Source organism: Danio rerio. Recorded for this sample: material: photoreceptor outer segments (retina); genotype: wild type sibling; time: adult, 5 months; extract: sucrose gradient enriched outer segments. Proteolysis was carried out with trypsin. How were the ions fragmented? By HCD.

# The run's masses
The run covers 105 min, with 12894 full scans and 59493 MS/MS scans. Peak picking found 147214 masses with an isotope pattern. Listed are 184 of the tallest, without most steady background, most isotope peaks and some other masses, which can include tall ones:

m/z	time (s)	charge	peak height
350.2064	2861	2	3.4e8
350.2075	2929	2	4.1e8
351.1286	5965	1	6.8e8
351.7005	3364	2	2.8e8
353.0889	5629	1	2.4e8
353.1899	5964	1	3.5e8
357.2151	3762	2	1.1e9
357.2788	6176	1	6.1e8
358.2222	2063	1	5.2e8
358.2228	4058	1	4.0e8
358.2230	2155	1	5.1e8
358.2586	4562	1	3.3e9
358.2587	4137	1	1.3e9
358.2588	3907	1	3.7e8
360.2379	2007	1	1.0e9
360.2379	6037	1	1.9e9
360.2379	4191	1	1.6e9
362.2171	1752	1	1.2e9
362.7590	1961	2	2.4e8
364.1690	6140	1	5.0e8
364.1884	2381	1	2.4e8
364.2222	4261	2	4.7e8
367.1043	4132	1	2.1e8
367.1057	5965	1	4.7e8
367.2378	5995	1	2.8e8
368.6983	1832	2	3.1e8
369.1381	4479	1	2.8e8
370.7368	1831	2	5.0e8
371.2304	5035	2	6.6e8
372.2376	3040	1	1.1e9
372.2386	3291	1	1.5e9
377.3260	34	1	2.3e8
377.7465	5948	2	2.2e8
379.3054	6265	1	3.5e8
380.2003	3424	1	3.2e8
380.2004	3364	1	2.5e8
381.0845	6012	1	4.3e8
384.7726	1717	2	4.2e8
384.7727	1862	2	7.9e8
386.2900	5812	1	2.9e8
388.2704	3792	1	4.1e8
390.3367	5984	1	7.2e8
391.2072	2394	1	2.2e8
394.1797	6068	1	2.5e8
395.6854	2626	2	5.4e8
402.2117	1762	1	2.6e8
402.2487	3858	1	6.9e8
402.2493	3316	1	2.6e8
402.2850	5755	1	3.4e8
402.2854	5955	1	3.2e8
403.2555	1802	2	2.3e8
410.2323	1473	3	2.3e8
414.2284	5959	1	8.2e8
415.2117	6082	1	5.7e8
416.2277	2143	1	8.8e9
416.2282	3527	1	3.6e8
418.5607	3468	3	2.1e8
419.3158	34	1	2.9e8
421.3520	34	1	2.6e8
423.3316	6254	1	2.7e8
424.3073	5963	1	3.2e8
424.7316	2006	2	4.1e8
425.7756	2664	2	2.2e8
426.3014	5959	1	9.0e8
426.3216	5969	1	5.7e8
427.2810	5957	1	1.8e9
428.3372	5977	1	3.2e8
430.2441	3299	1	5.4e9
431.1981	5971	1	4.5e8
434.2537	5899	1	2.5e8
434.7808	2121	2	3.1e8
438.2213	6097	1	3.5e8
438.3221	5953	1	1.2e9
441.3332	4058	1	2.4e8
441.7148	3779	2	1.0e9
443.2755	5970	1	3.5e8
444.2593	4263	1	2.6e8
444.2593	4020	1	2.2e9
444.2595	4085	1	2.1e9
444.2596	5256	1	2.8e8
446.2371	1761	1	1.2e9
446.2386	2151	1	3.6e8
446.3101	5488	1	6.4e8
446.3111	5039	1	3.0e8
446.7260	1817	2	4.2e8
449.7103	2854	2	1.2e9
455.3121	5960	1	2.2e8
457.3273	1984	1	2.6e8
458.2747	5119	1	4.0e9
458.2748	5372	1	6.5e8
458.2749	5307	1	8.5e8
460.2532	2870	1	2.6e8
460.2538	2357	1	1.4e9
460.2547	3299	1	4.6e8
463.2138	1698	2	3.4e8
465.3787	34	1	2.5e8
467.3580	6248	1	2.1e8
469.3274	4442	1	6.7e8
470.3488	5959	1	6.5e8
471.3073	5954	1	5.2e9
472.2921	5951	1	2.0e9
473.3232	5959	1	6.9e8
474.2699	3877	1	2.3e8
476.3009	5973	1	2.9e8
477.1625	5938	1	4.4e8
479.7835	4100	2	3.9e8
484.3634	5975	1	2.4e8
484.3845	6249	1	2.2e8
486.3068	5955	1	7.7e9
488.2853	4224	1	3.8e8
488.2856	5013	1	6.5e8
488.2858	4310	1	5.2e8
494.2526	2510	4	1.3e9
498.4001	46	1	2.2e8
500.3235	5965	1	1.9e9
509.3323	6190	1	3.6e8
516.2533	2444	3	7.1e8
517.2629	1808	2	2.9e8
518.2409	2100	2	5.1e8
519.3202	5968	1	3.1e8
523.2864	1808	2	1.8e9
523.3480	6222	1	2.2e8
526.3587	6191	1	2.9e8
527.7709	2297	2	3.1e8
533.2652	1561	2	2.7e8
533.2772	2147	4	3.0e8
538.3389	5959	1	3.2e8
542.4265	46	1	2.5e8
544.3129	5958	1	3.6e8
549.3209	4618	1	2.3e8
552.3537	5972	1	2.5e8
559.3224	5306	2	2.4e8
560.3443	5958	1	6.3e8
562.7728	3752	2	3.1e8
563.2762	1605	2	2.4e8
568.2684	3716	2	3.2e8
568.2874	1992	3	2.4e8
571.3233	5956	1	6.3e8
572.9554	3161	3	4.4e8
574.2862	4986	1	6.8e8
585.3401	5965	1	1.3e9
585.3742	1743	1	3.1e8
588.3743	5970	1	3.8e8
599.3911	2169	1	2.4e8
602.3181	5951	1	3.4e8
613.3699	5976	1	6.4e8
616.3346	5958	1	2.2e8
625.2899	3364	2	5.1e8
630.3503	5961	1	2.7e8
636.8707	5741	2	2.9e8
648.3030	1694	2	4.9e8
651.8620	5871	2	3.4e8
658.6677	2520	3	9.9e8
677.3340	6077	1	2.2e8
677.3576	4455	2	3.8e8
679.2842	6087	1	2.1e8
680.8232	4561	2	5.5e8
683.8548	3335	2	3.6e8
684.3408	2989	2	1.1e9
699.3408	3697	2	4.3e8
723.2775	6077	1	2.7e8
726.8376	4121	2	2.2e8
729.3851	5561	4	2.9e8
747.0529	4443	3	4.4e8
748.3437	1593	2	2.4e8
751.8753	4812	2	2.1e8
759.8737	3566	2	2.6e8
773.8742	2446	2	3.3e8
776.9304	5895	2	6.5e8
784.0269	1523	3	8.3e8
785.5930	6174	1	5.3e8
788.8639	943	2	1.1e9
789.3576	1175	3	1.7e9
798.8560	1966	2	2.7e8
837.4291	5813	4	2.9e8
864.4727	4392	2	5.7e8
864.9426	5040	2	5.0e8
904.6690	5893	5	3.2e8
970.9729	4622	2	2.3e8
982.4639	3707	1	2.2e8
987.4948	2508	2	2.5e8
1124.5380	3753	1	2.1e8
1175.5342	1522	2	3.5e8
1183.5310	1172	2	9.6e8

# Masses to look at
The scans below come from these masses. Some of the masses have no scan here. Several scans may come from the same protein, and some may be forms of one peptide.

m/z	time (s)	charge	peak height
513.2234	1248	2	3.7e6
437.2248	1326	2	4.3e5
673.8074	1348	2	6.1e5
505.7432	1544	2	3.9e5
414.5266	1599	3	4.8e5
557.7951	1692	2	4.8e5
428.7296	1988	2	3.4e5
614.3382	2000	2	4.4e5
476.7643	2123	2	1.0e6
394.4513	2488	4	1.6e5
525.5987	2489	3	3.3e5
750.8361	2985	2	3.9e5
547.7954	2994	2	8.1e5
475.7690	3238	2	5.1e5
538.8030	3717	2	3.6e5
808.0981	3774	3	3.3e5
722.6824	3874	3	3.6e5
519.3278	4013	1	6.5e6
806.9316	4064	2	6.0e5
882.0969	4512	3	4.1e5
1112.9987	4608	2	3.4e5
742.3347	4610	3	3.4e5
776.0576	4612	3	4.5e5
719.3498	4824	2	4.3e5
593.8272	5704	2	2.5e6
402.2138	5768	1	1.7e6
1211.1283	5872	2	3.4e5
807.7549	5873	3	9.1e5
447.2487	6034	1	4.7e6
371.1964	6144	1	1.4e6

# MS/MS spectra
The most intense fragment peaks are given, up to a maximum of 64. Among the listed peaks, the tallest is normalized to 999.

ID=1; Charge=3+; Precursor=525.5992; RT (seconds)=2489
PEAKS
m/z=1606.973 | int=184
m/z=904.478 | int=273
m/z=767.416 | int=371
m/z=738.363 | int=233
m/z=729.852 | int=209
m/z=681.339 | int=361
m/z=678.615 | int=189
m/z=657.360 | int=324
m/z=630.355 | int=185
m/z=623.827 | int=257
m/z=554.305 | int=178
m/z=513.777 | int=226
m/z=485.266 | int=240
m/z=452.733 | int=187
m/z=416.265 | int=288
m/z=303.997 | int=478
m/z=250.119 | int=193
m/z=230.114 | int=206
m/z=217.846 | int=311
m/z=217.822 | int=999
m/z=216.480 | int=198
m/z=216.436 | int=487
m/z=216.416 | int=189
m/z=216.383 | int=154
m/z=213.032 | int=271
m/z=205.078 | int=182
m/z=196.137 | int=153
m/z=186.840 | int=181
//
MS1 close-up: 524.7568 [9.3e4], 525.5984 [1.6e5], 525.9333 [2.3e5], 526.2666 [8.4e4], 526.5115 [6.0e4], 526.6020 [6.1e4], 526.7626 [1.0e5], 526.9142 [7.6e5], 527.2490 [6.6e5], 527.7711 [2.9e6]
Likeliest peptide: VNDGVWHHVDIQR
Est. probability: 99%
Assigned peaks: y3 +IQR = 416.265, y5 +VD = 630.355, y6 +H = 767.416, y7 +H = 904.478, y10++ +GVW = 623.827, y11++ +D = 681.339, y12++ +N = 738.363, y12-NH3++ = 729.852

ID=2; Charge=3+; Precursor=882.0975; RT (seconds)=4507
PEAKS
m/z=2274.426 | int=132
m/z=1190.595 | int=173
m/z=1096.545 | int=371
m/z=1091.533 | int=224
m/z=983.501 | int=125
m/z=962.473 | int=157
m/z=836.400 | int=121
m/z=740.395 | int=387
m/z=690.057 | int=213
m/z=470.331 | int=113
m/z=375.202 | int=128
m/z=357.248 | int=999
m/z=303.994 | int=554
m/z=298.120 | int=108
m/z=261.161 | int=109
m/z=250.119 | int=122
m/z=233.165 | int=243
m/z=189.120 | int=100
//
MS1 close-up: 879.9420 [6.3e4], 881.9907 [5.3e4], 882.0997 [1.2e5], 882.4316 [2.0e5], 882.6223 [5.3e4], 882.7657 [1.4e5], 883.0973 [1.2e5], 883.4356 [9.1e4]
Likeliest peptide: LFNISGHVNNPC(+57.02)TVEEEM(+15.99)SIPLK
Est. probability: 90%
Assigned peaks: y3 +PLK = 357.248, y4 +I = 470.331, y8 = 962.473, y9 +E = 1091.533, y10 +V = 1190.595, b2 +LF = 261.161, b3 +N = 375.202, b10 = 1096.545, a2 = 233.165

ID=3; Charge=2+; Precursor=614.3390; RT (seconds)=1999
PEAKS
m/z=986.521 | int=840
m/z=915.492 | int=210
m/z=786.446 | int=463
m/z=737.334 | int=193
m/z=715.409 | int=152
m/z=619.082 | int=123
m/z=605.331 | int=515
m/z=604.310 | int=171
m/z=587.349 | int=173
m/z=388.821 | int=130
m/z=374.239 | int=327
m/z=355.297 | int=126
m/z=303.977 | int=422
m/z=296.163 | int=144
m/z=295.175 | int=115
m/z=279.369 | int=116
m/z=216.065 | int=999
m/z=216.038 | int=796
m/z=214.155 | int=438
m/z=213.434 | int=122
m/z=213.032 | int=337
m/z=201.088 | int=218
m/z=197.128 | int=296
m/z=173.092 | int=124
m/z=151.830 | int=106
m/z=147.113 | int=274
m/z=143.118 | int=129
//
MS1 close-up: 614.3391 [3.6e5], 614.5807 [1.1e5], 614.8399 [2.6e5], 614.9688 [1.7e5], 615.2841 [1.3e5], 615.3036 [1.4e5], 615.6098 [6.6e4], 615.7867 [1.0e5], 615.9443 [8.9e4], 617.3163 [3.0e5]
Likeliest peptide: QIAEAQNVGGIK
Est. probability: 99%
Assigned peaks: y1 +K = 147.113, y4 +GGI = 374.239, y6 +NV = 587.349, y7 +Q = 715.409, y8 +A = 786.446, y9 +E = 915.492, y10 +A = 986.521, b3-H2O = 295.175, b3-NH3 = 296.163, a2 = 214.155, p-H2O++ = 605.331, internal AE-CO = 173.092, internal AE = 201.088

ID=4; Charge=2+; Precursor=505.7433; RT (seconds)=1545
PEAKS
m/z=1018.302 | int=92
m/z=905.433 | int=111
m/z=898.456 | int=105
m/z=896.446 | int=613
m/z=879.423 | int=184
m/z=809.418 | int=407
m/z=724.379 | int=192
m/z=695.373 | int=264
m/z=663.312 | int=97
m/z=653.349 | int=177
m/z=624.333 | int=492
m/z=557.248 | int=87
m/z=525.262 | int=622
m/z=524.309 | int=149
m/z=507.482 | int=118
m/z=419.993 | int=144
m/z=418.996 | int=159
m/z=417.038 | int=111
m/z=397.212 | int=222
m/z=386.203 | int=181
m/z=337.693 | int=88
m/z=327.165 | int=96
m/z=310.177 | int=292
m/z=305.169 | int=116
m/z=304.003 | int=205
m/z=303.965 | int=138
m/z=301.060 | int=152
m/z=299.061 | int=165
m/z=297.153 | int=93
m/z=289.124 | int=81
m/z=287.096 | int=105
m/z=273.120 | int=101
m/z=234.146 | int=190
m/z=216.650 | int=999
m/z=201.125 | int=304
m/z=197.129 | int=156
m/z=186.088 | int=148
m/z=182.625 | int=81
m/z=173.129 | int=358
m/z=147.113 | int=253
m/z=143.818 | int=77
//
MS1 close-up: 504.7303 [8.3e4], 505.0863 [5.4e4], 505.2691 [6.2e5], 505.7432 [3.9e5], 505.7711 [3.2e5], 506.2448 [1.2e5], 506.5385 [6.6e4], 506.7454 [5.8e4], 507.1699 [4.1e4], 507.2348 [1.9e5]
Likeliest peptide: DGNAETIYK
Est. probability: 90%
Assigned peaks: y1 +K = 147.113, y2 +Y = 310.177, y4 +TI = 524.309, y5 +E = 653.349, y6 +A = 724.379, b3 +DGN = 287.096

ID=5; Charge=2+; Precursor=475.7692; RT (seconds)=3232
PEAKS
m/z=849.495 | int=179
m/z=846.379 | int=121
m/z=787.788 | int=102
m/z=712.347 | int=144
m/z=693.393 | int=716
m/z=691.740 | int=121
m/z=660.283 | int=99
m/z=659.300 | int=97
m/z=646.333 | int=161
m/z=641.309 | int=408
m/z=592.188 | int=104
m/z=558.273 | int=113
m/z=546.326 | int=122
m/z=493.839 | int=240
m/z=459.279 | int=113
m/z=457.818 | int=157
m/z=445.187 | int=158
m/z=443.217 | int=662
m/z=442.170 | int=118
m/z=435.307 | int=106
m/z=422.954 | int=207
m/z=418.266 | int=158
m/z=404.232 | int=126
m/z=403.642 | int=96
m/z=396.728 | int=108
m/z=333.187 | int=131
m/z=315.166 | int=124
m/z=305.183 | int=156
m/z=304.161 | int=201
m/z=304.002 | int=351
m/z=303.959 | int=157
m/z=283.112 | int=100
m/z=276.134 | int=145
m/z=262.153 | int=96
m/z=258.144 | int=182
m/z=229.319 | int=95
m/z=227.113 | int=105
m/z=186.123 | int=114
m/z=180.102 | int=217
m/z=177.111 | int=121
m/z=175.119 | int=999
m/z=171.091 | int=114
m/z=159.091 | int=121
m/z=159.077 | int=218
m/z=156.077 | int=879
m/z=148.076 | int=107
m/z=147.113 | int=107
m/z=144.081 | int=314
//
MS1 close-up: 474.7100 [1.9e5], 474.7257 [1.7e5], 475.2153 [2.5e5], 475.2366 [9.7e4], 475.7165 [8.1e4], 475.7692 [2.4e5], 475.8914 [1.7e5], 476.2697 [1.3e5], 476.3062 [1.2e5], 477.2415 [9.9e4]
Likeliest peptide: TGVFQLTGK
Est. probability: 99%
Assigned peaks: y1 +K = 147.113, y3 +TG = 305.183, y4 +L = 418.266, y5 +Q = 546.326, y6 +F = 693.393, b2 +TG = 159.077, b3 +V = 258.144, y2-H2O = 186.123

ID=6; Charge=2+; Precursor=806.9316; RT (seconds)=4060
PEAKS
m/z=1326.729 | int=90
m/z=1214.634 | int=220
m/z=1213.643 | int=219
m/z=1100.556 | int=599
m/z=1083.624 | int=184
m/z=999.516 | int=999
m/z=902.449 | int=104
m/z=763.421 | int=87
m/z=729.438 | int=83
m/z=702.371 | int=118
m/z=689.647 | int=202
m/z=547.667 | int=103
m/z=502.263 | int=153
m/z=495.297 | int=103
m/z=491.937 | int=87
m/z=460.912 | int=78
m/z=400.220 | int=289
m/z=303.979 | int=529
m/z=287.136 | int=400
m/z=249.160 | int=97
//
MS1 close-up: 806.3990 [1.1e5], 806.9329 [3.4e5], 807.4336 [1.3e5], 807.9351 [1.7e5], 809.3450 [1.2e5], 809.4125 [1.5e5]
Likeliest peptide: SAQLLTPAELSPTER
Est. probability: 99%
Assigned peaks: y4 = 502.263, y6 +LS = 702.371, y8 +AE = 902.449, y9 +P = 999.516, y10 +T = 1100.556, y11 +L = 1213.643, y12 +L = 1326.729, y14++ +AQ = 763.421, b3 +SAQ = 287.136, b4 +L = 400.220, b5-H2O = 495.297

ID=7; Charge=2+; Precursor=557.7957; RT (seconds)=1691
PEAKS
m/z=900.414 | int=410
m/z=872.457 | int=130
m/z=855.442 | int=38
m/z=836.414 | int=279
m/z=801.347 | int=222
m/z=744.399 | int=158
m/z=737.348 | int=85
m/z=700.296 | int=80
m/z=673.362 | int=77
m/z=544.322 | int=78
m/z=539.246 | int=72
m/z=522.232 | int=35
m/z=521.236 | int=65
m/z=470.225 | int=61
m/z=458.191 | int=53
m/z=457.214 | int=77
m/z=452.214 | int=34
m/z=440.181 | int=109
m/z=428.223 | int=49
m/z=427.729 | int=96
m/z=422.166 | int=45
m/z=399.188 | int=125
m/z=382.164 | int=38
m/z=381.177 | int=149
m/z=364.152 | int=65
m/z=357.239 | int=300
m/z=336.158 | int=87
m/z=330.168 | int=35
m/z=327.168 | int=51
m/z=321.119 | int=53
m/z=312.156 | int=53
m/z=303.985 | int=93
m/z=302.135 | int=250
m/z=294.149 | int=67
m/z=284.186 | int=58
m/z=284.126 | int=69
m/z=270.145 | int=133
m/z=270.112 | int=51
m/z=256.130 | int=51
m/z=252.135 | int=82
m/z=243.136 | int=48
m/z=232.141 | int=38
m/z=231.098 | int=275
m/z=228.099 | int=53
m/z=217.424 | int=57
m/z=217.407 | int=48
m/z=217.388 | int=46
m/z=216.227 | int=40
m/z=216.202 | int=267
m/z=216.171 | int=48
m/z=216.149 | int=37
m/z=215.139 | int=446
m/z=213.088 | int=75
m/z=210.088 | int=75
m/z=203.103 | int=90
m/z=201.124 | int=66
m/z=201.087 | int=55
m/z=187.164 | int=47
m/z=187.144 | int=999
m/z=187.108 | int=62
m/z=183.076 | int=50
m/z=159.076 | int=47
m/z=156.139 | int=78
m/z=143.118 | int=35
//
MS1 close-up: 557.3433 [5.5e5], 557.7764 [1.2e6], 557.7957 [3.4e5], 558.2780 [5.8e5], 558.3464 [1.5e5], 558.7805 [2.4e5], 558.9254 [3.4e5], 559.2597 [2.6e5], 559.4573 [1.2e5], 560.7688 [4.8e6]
Likeliest peptide: LEQAEAQLGR
Est. probability: 99%
Assigned peaks: y2 +GR = 232.141, y5 +AQL = 544.322, y6 +E = 673.362, y7 +A = 744.399, y8 +Q = 872.457, b2 +LE = 243.136, y8-H2O++ = 427.729, y8-NH3++ = 428.223, a2 = 215.139
Likely interfering peptide: TIVTNEYM(+15.99)K, 2+, precursor 557.78. Ions: y2 = 294.149, y3 = 457.214, y5 = 700.296, y6 = 801.347, y7 = 900.414

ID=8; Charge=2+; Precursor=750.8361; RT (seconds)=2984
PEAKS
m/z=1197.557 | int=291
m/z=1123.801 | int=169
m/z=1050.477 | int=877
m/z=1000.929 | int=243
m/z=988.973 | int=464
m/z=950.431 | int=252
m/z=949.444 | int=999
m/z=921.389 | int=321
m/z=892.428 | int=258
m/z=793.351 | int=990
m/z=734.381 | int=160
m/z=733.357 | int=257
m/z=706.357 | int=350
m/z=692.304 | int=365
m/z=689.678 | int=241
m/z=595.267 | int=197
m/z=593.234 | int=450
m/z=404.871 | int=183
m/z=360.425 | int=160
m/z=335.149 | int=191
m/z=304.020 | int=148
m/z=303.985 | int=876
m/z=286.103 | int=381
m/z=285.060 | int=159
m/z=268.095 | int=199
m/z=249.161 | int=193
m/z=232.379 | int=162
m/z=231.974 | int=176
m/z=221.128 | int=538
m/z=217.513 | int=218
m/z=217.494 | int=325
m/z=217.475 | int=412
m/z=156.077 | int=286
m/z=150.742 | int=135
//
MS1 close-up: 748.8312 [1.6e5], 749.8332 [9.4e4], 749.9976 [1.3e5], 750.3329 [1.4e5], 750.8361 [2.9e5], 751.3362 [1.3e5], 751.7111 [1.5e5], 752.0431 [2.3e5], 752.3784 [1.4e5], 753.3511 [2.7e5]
Likeliest peptide: DTSFTGVTVEEC(+57.02)R
Est. probability: 99%
Assigned peaks: y2 +C(+57.02)R = 335.149, y4 +EE = 593.234, y5 +V = 692.304, y6 +T = 793.351, y7 +V = 892.428, y8 +G = 949.444, y9 +T = 1050.477, y10 +F = 1197.557, b3-H2O = 286.103

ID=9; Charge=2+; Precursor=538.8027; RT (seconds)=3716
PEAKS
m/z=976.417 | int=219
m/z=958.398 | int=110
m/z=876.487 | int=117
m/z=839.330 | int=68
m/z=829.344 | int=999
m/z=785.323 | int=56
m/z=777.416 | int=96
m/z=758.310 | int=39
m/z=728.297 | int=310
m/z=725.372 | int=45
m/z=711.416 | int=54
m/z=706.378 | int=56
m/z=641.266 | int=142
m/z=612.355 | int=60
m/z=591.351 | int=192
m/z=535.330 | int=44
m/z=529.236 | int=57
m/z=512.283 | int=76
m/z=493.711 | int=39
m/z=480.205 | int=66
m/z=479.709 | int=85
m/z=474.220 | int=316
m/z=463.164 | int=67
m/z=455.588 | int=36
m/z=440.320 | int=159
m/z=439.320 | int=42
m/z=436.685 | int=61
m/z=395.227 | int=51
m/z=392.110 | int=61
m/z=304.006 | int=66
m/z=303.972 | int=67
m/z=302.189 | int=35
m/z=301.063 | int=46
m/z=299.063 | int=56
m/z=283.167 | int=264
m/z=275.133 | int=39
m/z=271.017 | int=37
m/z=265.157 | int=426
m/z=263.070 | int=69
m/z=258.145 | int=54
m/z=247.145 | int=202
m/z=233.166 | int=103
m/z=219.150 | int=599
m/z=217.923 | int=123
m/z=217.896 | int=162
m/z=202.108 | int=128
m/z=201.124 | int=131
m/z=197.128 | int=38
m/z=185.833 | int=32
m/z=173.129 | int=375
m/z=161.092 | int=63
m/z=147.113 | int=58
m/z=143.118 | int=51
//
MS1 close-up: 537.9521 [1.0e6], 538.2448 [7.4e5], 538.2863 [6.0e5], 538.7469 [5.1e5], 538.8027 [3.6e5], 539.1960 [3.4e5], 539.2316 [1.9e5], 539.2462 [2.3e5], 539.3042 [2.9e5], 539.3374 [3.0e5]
Likeliest peptide: SIVADPVTFK
Est. probability: 99%
Assigned peaks: y1 +K = 147.113, y3 +TF = 395.227, y5 +PV = 591.351, y6 +D = 706.378, y7 +A = 777.416, y8 +V = 876.487, b2 +SI = 201.124, a2 = 173.129

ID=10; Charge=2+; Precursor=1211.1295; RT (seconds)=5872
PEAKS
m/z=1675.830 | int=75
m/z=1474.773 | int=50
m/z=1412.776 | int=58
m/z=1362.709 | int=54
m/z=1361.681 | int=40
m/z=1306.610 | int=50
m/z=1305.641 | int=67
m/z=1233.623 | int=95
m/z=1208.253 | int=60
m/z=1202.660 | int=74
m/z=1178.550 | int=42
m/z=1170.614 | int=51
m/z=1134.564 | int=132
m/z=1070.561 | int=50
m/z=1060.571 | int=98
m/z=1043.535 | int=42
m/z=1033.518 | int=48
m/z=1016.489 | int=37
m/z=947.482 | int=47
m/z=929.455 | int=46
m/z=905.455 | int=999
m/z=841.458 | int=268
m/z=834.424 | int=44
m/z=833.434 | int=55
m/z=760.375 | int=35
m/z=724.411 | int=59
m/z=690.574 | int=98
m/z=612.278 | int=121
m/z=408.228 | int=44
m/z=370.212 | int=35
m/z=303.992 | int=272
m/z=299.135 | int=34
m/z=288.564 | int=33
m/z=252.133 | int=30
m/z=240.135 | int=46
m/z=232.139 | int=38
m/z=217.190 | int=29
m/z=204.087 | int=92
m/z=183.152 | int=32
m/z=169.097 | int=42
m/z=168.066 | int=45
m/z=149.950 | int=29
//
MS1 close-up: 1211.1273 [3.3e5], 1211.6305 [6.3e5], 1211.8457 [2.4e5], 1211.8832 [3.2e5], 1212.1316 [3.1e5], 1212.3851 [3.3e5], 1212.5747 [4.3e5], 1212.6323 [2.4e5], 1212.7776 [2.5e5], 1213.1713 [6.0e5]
Likeliest peptide: LLDFGSLSNLQVTQPPVGM(+15.99)NFK
Est. probability: 90%
Assigned peaks: y3 +NFK = 408.228, y5 +GM(+15.99) = 612.278, y8 +PPV = 905.455, y9 +Q = 1033.518, y10 +T = 1134.564, y11 +V = 1233.623, y12 +Q = 1361.681, y13 +L = 1474.773, y15 +SN = 1675.830, b8 = 833.434, b9 +N = 947.482, b10 +L = 1060.571, y8-CH4SO = 841.458, y9-NH3 = 1016.489, y10-CH4SO = 1070.561, b9-H2O = 929.455, b10-NH3 = 1043.535, b11-H2O = 1170.614

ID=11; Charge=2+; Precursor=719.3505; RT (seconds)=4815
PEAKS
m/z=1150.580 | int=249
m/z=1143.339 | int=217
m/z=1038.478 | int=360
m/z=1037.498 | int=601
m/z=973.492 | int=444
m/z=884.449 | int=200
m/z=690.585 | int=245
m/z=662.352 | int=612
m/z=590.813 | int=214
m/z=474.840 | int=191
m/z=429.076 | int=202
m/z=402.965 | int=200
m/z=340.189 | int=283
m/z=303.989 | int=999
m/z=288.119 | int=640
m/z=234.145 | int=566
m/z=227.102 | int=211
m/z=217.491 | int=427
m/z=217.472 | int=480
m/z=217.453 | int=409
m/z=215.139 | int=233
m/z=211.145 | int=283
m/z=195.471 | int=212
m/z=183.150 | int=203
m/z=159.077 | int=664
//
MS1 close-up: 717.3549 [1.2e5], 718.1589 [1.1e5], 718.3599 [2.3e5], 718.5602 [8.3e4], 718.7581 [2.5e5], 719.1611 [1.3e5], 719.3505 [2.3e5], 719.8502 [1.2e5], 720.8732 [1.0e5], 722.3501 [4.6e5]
Likeliest peptide: SAEIDM(+15.99)IWEISK
Est. probability: 90%
Assigned peaks: y2 +SK = 234.145, y5 +WEI = 662.352, y8 +DM(+15.99)I = 1037.498, y9 +I = 1150.580, b2 +SA = 159.077, b3 +E = 288.119

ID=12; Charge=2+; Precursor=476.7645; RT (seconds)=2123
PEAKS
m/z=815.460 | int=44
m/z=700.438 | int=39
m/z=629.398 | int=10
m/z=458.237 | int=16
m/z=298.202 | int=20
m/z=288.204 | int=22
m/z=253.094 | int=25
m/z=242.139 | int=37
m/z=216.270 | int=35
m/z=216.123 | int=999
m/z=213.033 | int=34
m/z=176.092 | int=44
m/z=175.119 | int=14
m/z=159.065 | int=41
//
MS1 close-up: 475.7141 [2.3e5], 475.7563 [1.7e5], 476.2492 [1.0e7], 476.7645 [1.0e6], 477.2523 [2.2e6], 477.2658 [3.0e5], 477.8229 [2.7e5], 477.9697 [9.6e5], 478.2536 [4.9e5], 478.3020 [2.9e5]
Likeliest peptide: HDALVELR
Est. probability: 90%
Assigned peaks: y1 +R = 175.119, y2 +L = 288.204, y5 +LVE = 629.398, y6 +A = 700.438, y7 +D = 815.460, b2 +HD = 253.094

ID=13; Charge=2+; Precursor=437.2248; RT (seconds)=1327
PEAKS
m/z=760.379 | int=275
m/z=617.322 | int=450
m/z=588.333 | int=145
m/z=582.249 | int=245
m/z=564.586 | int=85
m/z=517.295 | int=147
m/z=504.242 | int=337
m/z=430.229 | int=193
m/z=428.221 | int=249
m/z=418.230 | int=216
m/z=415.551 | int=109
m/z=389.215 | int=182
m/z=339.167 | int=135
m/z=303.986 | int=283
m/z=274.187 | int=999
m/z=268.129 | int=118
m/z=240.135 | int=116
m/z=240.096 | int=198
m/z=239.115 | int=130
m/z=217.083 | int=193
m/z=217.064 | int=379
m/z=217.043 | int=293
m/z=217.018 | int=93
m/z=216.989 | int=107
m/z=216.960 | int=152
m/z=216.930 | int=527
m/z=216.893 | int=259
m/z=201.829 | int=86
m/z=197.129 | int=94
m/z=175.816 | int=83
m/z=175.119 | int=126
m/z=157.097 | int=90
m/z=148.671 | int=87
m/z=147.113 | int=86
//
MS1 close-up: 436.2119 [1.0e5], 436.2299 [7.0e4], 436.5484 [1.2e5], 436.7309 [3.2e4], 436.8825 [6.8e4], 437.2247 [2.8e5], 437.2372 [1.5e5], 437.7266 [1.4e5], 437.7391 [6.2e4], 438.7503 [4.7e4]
Likeliest peptide: QQLDDVR
Est. probability: 99%
Assigned peaks: y1 +R = 175.119, y2 +V = 274.187, y3 +D = 389.215, y4 +D = 504.242, y5 +L = 617.322, b2-H2O = 239.115, b2-NH3 = 240.096, b5-H2O = 582.249, p-H2O++ = 428.221

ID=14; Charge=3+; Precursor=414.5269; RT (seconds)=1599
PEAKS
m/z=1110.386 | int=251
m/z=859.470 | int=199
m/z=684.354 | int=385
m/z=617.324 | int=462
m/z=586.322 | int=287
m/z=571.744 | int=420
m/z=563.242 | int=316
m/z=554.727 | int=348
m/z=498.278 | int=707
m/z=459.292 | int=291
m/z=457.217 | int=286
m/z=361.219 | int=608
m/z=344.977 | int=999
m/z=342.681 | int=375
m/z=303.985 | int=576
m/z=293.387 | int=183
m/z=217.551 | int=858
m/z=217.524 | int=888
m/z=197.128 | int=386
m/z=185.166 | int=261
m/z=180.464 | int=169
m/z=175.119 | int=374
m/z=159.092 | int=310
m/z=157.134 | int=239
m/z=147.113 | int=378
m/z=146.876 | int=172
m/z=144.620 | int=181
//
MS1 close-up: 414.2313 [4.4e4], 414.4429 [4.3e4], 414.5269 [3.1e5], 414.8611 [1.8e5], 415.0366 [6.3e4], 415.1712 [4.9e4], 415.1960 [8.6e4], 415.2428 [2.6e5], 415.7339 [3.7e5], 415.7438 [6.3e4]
Likeliest peptide: VNDNDWHSVR
Est. probability: 99%
Assigned peaks: y1 +R = 175.119, y3 +SV = 361.219, y4 +H = 498.278, y5 +W = 684.354, y5++ = 342.681, y7++ +ND = 457.217, y9++ +ND = 571.744, y9-NH3++ = 563.242, imm. W = 159.092

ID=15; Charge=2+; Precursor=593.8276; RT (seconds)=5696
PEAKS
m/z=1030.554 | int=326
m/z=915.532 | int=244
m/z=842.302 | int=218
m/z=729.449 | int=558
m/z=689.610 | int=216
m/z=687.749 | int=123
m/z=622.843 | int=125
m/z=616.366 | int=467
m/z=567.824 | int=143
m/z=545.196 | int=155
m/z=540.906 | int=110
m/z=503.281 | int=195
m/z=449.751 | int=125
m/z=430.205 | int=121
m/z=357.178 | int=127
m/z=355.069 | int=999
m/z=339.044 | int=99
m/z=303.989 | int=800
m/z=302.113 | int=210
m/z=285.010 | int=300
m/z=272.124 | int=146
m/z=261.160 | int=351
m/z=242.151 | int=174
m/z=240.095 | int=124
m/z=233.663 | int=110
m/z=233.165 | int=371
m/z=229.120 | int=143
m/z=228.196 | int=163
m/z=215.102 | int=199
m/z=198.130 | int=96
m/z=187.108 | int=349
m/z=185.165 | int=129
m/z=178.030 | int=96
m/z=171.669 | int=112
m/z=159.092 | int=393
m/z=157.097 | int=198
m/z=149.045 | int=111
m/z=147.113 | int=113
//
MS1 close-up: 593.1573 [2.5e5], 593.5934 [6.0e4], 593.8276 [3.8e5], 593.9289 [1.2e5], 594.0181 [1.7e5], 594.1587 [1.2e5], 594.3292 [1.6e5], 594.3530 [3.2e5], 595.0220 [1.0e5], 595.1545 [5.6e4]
Likeliest peptide: GVDWILNEIK
Est. probability: 99%
Assigned peaks: y1 +K = 147.113, y4 +NEI = 503.281, y5 +L = 616.366, y6 +I = 729.449, y7 +W = 915.532, y8 +D = 1030.554, b2 +GV = 157.097, b3 +D = 272.124, y7-NH3++ = 449.751, internal LNE = 357.178, imm. W = 159.092

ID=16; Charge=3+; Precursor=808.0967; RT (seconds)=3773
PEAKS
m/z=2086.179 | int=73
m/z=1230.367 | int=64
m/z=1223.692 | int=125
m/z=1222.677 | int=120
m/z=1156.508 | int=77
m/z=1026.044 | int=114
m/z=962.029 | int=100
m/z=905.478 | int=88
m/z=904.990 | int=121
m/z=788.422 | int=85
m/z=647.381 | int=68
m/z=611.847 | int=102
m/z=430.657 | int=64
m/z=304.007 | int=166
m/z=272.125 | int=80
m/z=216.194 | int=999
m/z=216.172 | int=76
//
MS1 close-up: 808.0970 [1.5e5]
Likeliest peptide: VDGVELSQQTAAPQAHTSVITIR isolated at M+1
Est. probability: 60%
Assigned peaks: y11 = 1222.677, y11++ = 611.847, y17++ = 904.990, y19++ +EL = 1026.044, b3 +VDG = 272.125, y15-H2O++ = 788.422

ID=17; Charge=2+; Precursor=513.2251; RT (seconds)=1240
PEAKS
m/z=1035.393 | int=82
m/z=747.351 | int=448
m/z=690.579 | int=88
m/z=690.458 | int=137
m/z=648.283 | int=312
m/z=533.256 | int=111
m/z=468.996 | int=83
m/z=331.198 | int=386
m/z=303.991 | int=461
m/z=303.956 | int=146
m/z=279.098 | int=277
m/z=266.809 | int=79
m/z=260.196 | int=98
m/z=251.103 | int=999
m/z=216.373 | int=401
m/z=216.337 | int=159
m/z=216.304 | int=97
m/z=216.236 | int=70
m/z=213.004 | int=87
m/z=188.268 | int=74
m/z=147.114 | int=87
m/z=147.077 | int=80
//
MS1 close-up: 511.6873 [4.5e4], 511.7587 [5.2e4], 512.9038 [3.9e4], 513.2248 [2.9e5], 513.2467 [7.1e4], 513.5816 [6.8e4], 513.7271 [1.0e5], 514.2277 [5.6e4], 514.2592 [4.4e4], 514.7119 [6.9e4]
Likeliest peptide: DYVDSDPSK
Est. probability: 99%
Assigned peaks: y1 +K = 147.114, y3 +PS = 331.198, y5 +SD = 533.256, y6 +D = 648.283, y7 +V = 747.351, b2 +DY = 279.098, a2 = 251.103

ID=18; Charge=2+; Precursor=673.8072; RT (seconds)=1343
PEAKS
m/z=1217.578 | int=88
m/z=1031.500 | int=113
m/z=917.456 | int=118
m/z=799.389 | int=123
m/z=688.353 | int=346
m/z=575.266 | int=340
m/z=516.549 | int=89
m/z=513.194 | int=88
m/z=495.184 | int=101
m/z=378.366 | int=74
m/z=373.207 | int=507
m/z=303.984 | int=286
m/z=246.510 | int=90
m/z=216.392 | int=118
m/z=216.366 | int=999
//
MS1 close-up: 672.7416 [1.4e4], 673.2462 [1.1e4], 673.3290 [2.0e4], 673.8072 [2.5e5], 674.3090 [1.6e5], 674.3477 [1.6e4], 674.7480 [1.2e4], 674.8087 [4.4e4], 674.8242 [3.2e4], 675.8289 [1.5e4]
Likeliest peptide: EGENTQISDPEK
Est. probability: 99%
Assigned peaks: y3 +PEK = 373.207, y5 +SD = 575.266, y6 +I = 688.353, y8 +TQ = 917.456, y9 +N = 1031.500, y11 +GE = 1217.578, y7-NH3 = 799.389, b5-H2O = 513.194

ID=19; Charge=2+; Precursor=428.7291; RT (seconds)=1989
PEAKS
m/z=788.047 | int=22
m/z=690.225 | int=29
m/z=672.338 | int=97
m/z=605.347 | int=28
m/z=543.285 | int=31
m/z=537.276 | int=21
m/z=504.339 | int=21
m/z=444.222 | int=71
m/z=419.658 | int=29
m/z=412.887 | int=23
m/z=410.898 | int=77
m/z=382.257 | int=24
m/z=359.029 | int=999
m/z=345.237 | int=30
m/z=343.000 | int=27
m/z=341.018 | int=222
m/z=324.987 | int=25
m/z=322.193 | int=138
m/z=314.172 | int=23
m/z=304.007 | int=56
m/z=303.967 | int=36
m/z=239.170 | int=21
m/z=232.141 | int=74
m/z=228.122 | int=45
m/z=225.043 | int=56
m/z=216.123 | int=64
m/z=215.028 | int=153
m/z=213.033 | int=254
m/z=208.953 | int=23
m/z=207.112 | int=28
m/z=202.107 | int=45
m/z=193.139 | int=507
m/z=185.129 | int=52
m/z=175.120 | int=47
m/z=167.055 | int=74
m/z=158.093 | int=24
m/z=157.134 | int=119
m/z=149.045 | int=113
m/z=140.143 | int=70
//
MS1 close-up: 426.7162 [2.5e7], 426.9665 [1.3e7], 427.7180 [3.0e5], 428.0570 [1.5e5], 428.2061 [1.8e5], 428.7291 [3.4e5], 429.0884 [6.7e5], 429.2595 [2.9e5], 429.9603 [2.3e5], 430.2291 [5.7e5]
Likeliest peptide: ALEVPDGR
Est. probability: 90%
Assigned peaks: y1 +R = 175.120, y2 +G = 232.141, y4 +PD = 444.222, y5 +V = 543.285, y6 +E = 672.338, b2 +AL = 185.129, b3 +E = 314.172, y1-NH3 = 158.093, a2 = 157.134

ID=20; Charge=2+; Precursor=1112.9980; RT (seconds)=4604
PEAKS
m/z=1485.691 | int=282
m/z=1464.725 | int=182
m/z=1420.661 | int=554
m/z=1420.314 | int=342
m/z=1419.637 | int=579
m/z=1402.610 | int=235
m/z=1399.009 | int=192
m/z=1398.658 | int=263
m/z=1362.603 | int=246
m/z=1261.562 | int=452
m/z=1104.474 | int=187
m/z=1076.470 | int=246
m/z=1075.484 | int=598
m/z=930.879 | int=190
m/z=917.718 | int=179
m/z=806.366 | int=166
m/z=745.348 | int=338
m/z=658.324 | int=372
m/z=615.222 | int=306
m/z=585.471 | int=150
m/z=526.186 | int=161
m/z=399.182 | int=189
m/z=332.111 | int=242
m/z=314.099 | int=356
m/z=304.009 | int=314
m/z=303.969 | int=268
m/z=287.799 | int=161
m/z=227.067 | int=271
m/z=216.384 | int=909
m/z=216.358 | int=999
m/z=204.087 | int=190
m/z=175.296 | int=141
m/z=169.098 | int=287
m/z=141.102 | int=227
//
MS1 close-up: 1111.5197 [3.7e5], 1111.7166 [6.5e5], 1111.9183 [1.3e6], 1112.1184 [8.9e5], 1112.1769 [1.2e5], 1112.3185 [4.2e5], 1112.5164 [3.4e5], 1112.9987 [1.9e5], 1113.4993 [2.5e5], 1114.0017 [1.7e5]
Likeliest peptide: FGGSETNLGTWGSWSGPENNK
Est. probability: 90%
Assigned peaks: y6 = 658.324, y7 +S = 745.348, y10 +GSW = 1075.484, y11 +W = 1261.562, y12 +T = 1362.603, y13 +G = 1419.637, b8 = 806.366, y13-NH3 = 1402.610, p-NH3++ = 1104.474

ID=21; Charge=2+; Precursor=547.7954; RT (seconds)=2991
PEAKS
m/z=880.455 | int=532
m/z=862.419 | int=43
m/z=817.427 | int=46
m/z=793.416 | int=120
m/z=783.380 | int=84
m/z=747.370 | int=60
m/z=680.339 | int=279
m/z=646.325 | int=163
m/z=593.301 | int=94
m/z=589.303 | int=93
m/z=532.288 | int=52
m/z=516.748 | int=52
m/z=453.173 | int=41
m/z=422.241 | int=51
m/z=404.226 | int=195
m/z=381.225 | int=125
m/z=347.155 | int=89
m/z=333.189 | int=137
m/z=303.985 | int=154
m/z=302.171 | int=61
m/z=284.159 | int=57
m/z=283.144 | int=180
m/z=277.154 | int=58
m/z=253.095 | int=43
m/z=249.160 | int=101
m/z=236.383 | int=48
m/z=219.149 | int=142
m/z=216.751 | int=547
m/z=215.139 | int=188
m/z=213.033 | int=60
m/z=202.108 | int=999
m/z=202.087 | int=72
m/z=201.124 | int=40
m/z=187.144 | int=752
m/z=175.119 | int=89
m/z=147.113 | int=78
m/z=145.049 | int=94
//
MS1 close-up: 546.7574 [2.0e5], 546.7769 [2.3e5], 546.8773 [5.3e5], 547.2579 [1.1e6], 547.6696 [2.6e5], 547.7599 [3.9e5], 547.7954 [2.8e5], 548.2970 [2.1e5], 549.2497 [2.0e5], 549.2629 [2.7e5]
Likeliest peptide: TLSLSGNQFK
Est. probability: 99%
Assigned peaks: y1 +K = 147.113, y3 +QF = 422.241, y5 +GN = 593.301, y6 +S = 680.339, y7 +L = 793.416, y8 +S = 880.455, b2 +TL = 215.139, b3 +S = 302.171, y2-NH3 = 277.154, y3-H2O = 404.226, b3-H2O = 284.159, a2 = 187.144

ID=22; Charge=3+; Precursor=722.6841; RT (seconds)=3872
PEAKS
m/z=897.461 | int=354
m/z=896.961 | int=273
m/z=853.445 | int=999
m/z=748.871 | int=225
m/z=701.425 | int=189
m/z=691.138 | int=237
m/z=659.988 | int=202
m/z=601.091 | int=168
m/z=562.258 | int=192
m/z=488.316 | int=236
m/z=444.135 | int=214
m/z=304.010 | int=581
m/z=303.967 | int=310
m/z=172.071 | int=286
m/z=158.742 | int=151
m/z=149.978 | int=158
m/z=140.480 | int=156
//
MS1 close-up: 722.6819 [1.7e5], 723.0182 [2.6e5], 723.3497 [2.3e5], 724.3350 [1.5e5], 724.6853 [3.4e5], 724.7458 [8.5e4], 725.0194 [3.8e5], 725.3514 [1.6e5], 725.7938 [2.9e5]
Likeliest peptide: GNSDSPLNDNQWHNVVITR
Est. probability: 90%
Assigned peaks: y4 = 488.316, y6 +NV = 701.425, y14++ = 853.445, y15++ +S = 896.961, b2 +GN = 172.071, b5-NH3 = 444.135, y15++ isotope = 897.461

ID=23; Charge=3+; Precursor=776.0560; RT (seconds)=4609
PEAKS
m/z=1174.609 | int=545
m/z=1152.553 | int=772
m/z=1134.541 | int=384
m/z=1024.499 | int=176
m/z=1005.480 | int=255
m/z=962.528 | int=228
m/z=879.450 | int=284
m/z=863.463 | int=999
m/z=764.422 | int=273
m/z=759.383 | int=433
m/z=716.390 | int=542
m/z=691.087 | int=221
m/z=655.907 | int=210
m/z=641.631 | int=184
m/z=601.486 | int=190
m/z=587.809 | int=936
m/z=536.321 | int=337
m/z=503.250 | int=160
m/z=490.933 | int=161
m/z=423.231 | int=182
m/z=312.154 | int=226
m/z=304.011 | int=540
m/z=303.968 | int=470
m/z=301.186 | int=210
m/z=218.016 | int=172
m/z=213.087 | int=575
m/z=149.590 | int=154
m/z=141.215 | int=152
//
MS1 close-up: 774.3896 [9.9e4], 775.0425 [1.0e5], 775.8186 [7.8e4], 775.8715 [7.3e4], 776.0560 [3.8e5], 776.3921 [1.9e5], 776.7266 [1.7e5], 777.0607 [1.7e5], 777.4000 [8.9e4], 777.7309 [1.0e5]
Likeliest peptide: ATLHIVEDGSEPDVFSNTLGPK
Est. probability: 90%
Assigned peaks: y3 +GPK = 301.186, y7 = 716.390, y8 +F = 863.463, y9 +V = 962.528, y11 +PD = 1174.609, y11++ = 587.809, b4 = 423.231, b5 +I = 536.321, b7 +VE = 764.422, b8 +D = 879.450, b11 +GSE = 1152.553, b10-H2O++ = 503.250, b11-H2O = 1134.541, internal PD = 213.087, internal PDV = 312.154

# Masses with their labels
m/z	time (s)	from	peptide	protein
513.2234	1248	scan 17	DYVDSDPSK	scinla
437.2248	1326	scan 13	QQLDDVR	rufy3
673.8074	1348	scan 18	EGENTQISDPEK	uqcc2
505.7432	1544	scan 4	DGNAETIYK	mmab
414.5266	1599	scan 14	VNDNDWHSVR	nrxn3b
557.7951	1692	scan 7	LEQAEAQLGR	cops5
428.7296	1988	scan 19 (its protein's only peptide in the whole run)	ALEVPDGR	glcci1a (rests on one peptide)
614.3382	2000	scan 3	QIAEAQNVGGIK	nrxn3b
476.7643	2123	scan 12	HDALVELR	rufy3
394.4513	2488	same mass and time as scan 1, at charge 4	VNDGVWHHVDIQR	nrxn3b
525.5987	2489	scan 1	VNDGVWHHVDIQR	nrxn3b
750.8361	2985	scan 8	DTSFTGVTVEEC(+57.02)R	uqcc2
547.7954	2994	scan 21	TLSLSGNQFK	lrrc57
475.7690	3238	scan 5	TGVFQLTGK	lrrc57
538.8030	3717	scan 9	SIVADPVTFK	nrxn3b (or a close relative)
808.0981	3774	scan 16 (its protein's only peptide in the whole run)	VDGVELSQQTAAPQAHTSVITIR isolated at M+1 (uncertain)	sc:d189, if the peptide is right (rests on one peptide)
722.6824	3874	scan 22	GNSDSPLNDNQWHNVVITR	nrxn3b
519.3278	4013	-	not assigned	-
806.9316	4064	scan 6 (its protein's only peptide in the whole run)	SAQLLTPAELSPTER	Uncharacterized protein isoform X1 (A0AC58HIC3) (rests on one peptide)
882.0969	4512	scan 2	LFNISGHVNNPC(+57.02)TVEEEM(+15.99)SIPLK	ndufv1
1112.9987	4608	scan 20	FGGSETNLGTWGSWSGPENNK	prkcsh
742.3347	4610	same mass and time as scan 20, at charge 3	FGGSETNLGTWGSWSGPENNK	prkcsh
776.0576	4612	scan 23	ATLHIVEDGSEPDVFSNTLGPK	scinla
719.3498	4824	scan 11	SAEIDM(+15.99)IWEISK	ndufv1
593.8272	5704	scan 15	GVDWILNEIK	ndufv1
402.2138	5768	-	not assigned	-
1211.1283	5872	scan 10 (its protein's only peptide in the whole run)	LLDFGSLSNLQVTQPPVGM(+15.99)NFK	Small ribosomal subunit protein eS17 (Q5BJA1) (rests on one peptide)
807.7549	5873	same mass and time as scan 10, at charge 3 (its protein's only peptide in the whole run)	LLDFGSLSNLQVTQPPVGM(+15.99)NFK	Small ribosomal subunit protein eS17 (Q5BJA1) (rests on one peptide)
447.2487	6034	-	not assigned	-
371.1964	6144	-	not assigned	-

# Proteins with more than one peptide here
- Scans 1, 3, 9, 14 and 22: 5 peptides of Neurexin-3b (nrxn3b, A1XQY1). These scans cover residues 548-560, 636-647, 773-782, 869-878 and 945-963 of its 1686 residues. 1 of the peptides could also come from a close relative.
- Scans 2, 11 and 15: 3 peptides of NADH dehydrogenase [ubiquinone] flavoprotein 1, mitochondrial (ndufv1, Q6AZA2). These scans cover residues 103-112, 306-328 and 437-448 of its 492 residues.
- Scans 5 and 21: 2 peptides of Leucine-rich repeat-containing protein 57 (lrrc57, Q6DHL5). These scans cover residues 16-24 and 111-120 of its 238 residues.
- Scans 8 and 18: 2 peptides of Ubiquinol-cytochrome-c reductase complex assembly factor 2 (uqcc2, Q6PBU7). These scans cover residues 41-52 and 77-89 of its 129 residues.
- Scans 12 and 13: 2 peptides of Protein RUFY3 isoform X1 (rufy3, A0AC58JIY8). These scans cover residues 441-455 of its 688 residues.
- Scans 17 and 23: 2 peptides of Macrophage-capping protein (scinla, A0JMJ1). These scans cover residues 200-221 and 670-678 of its 720 residues.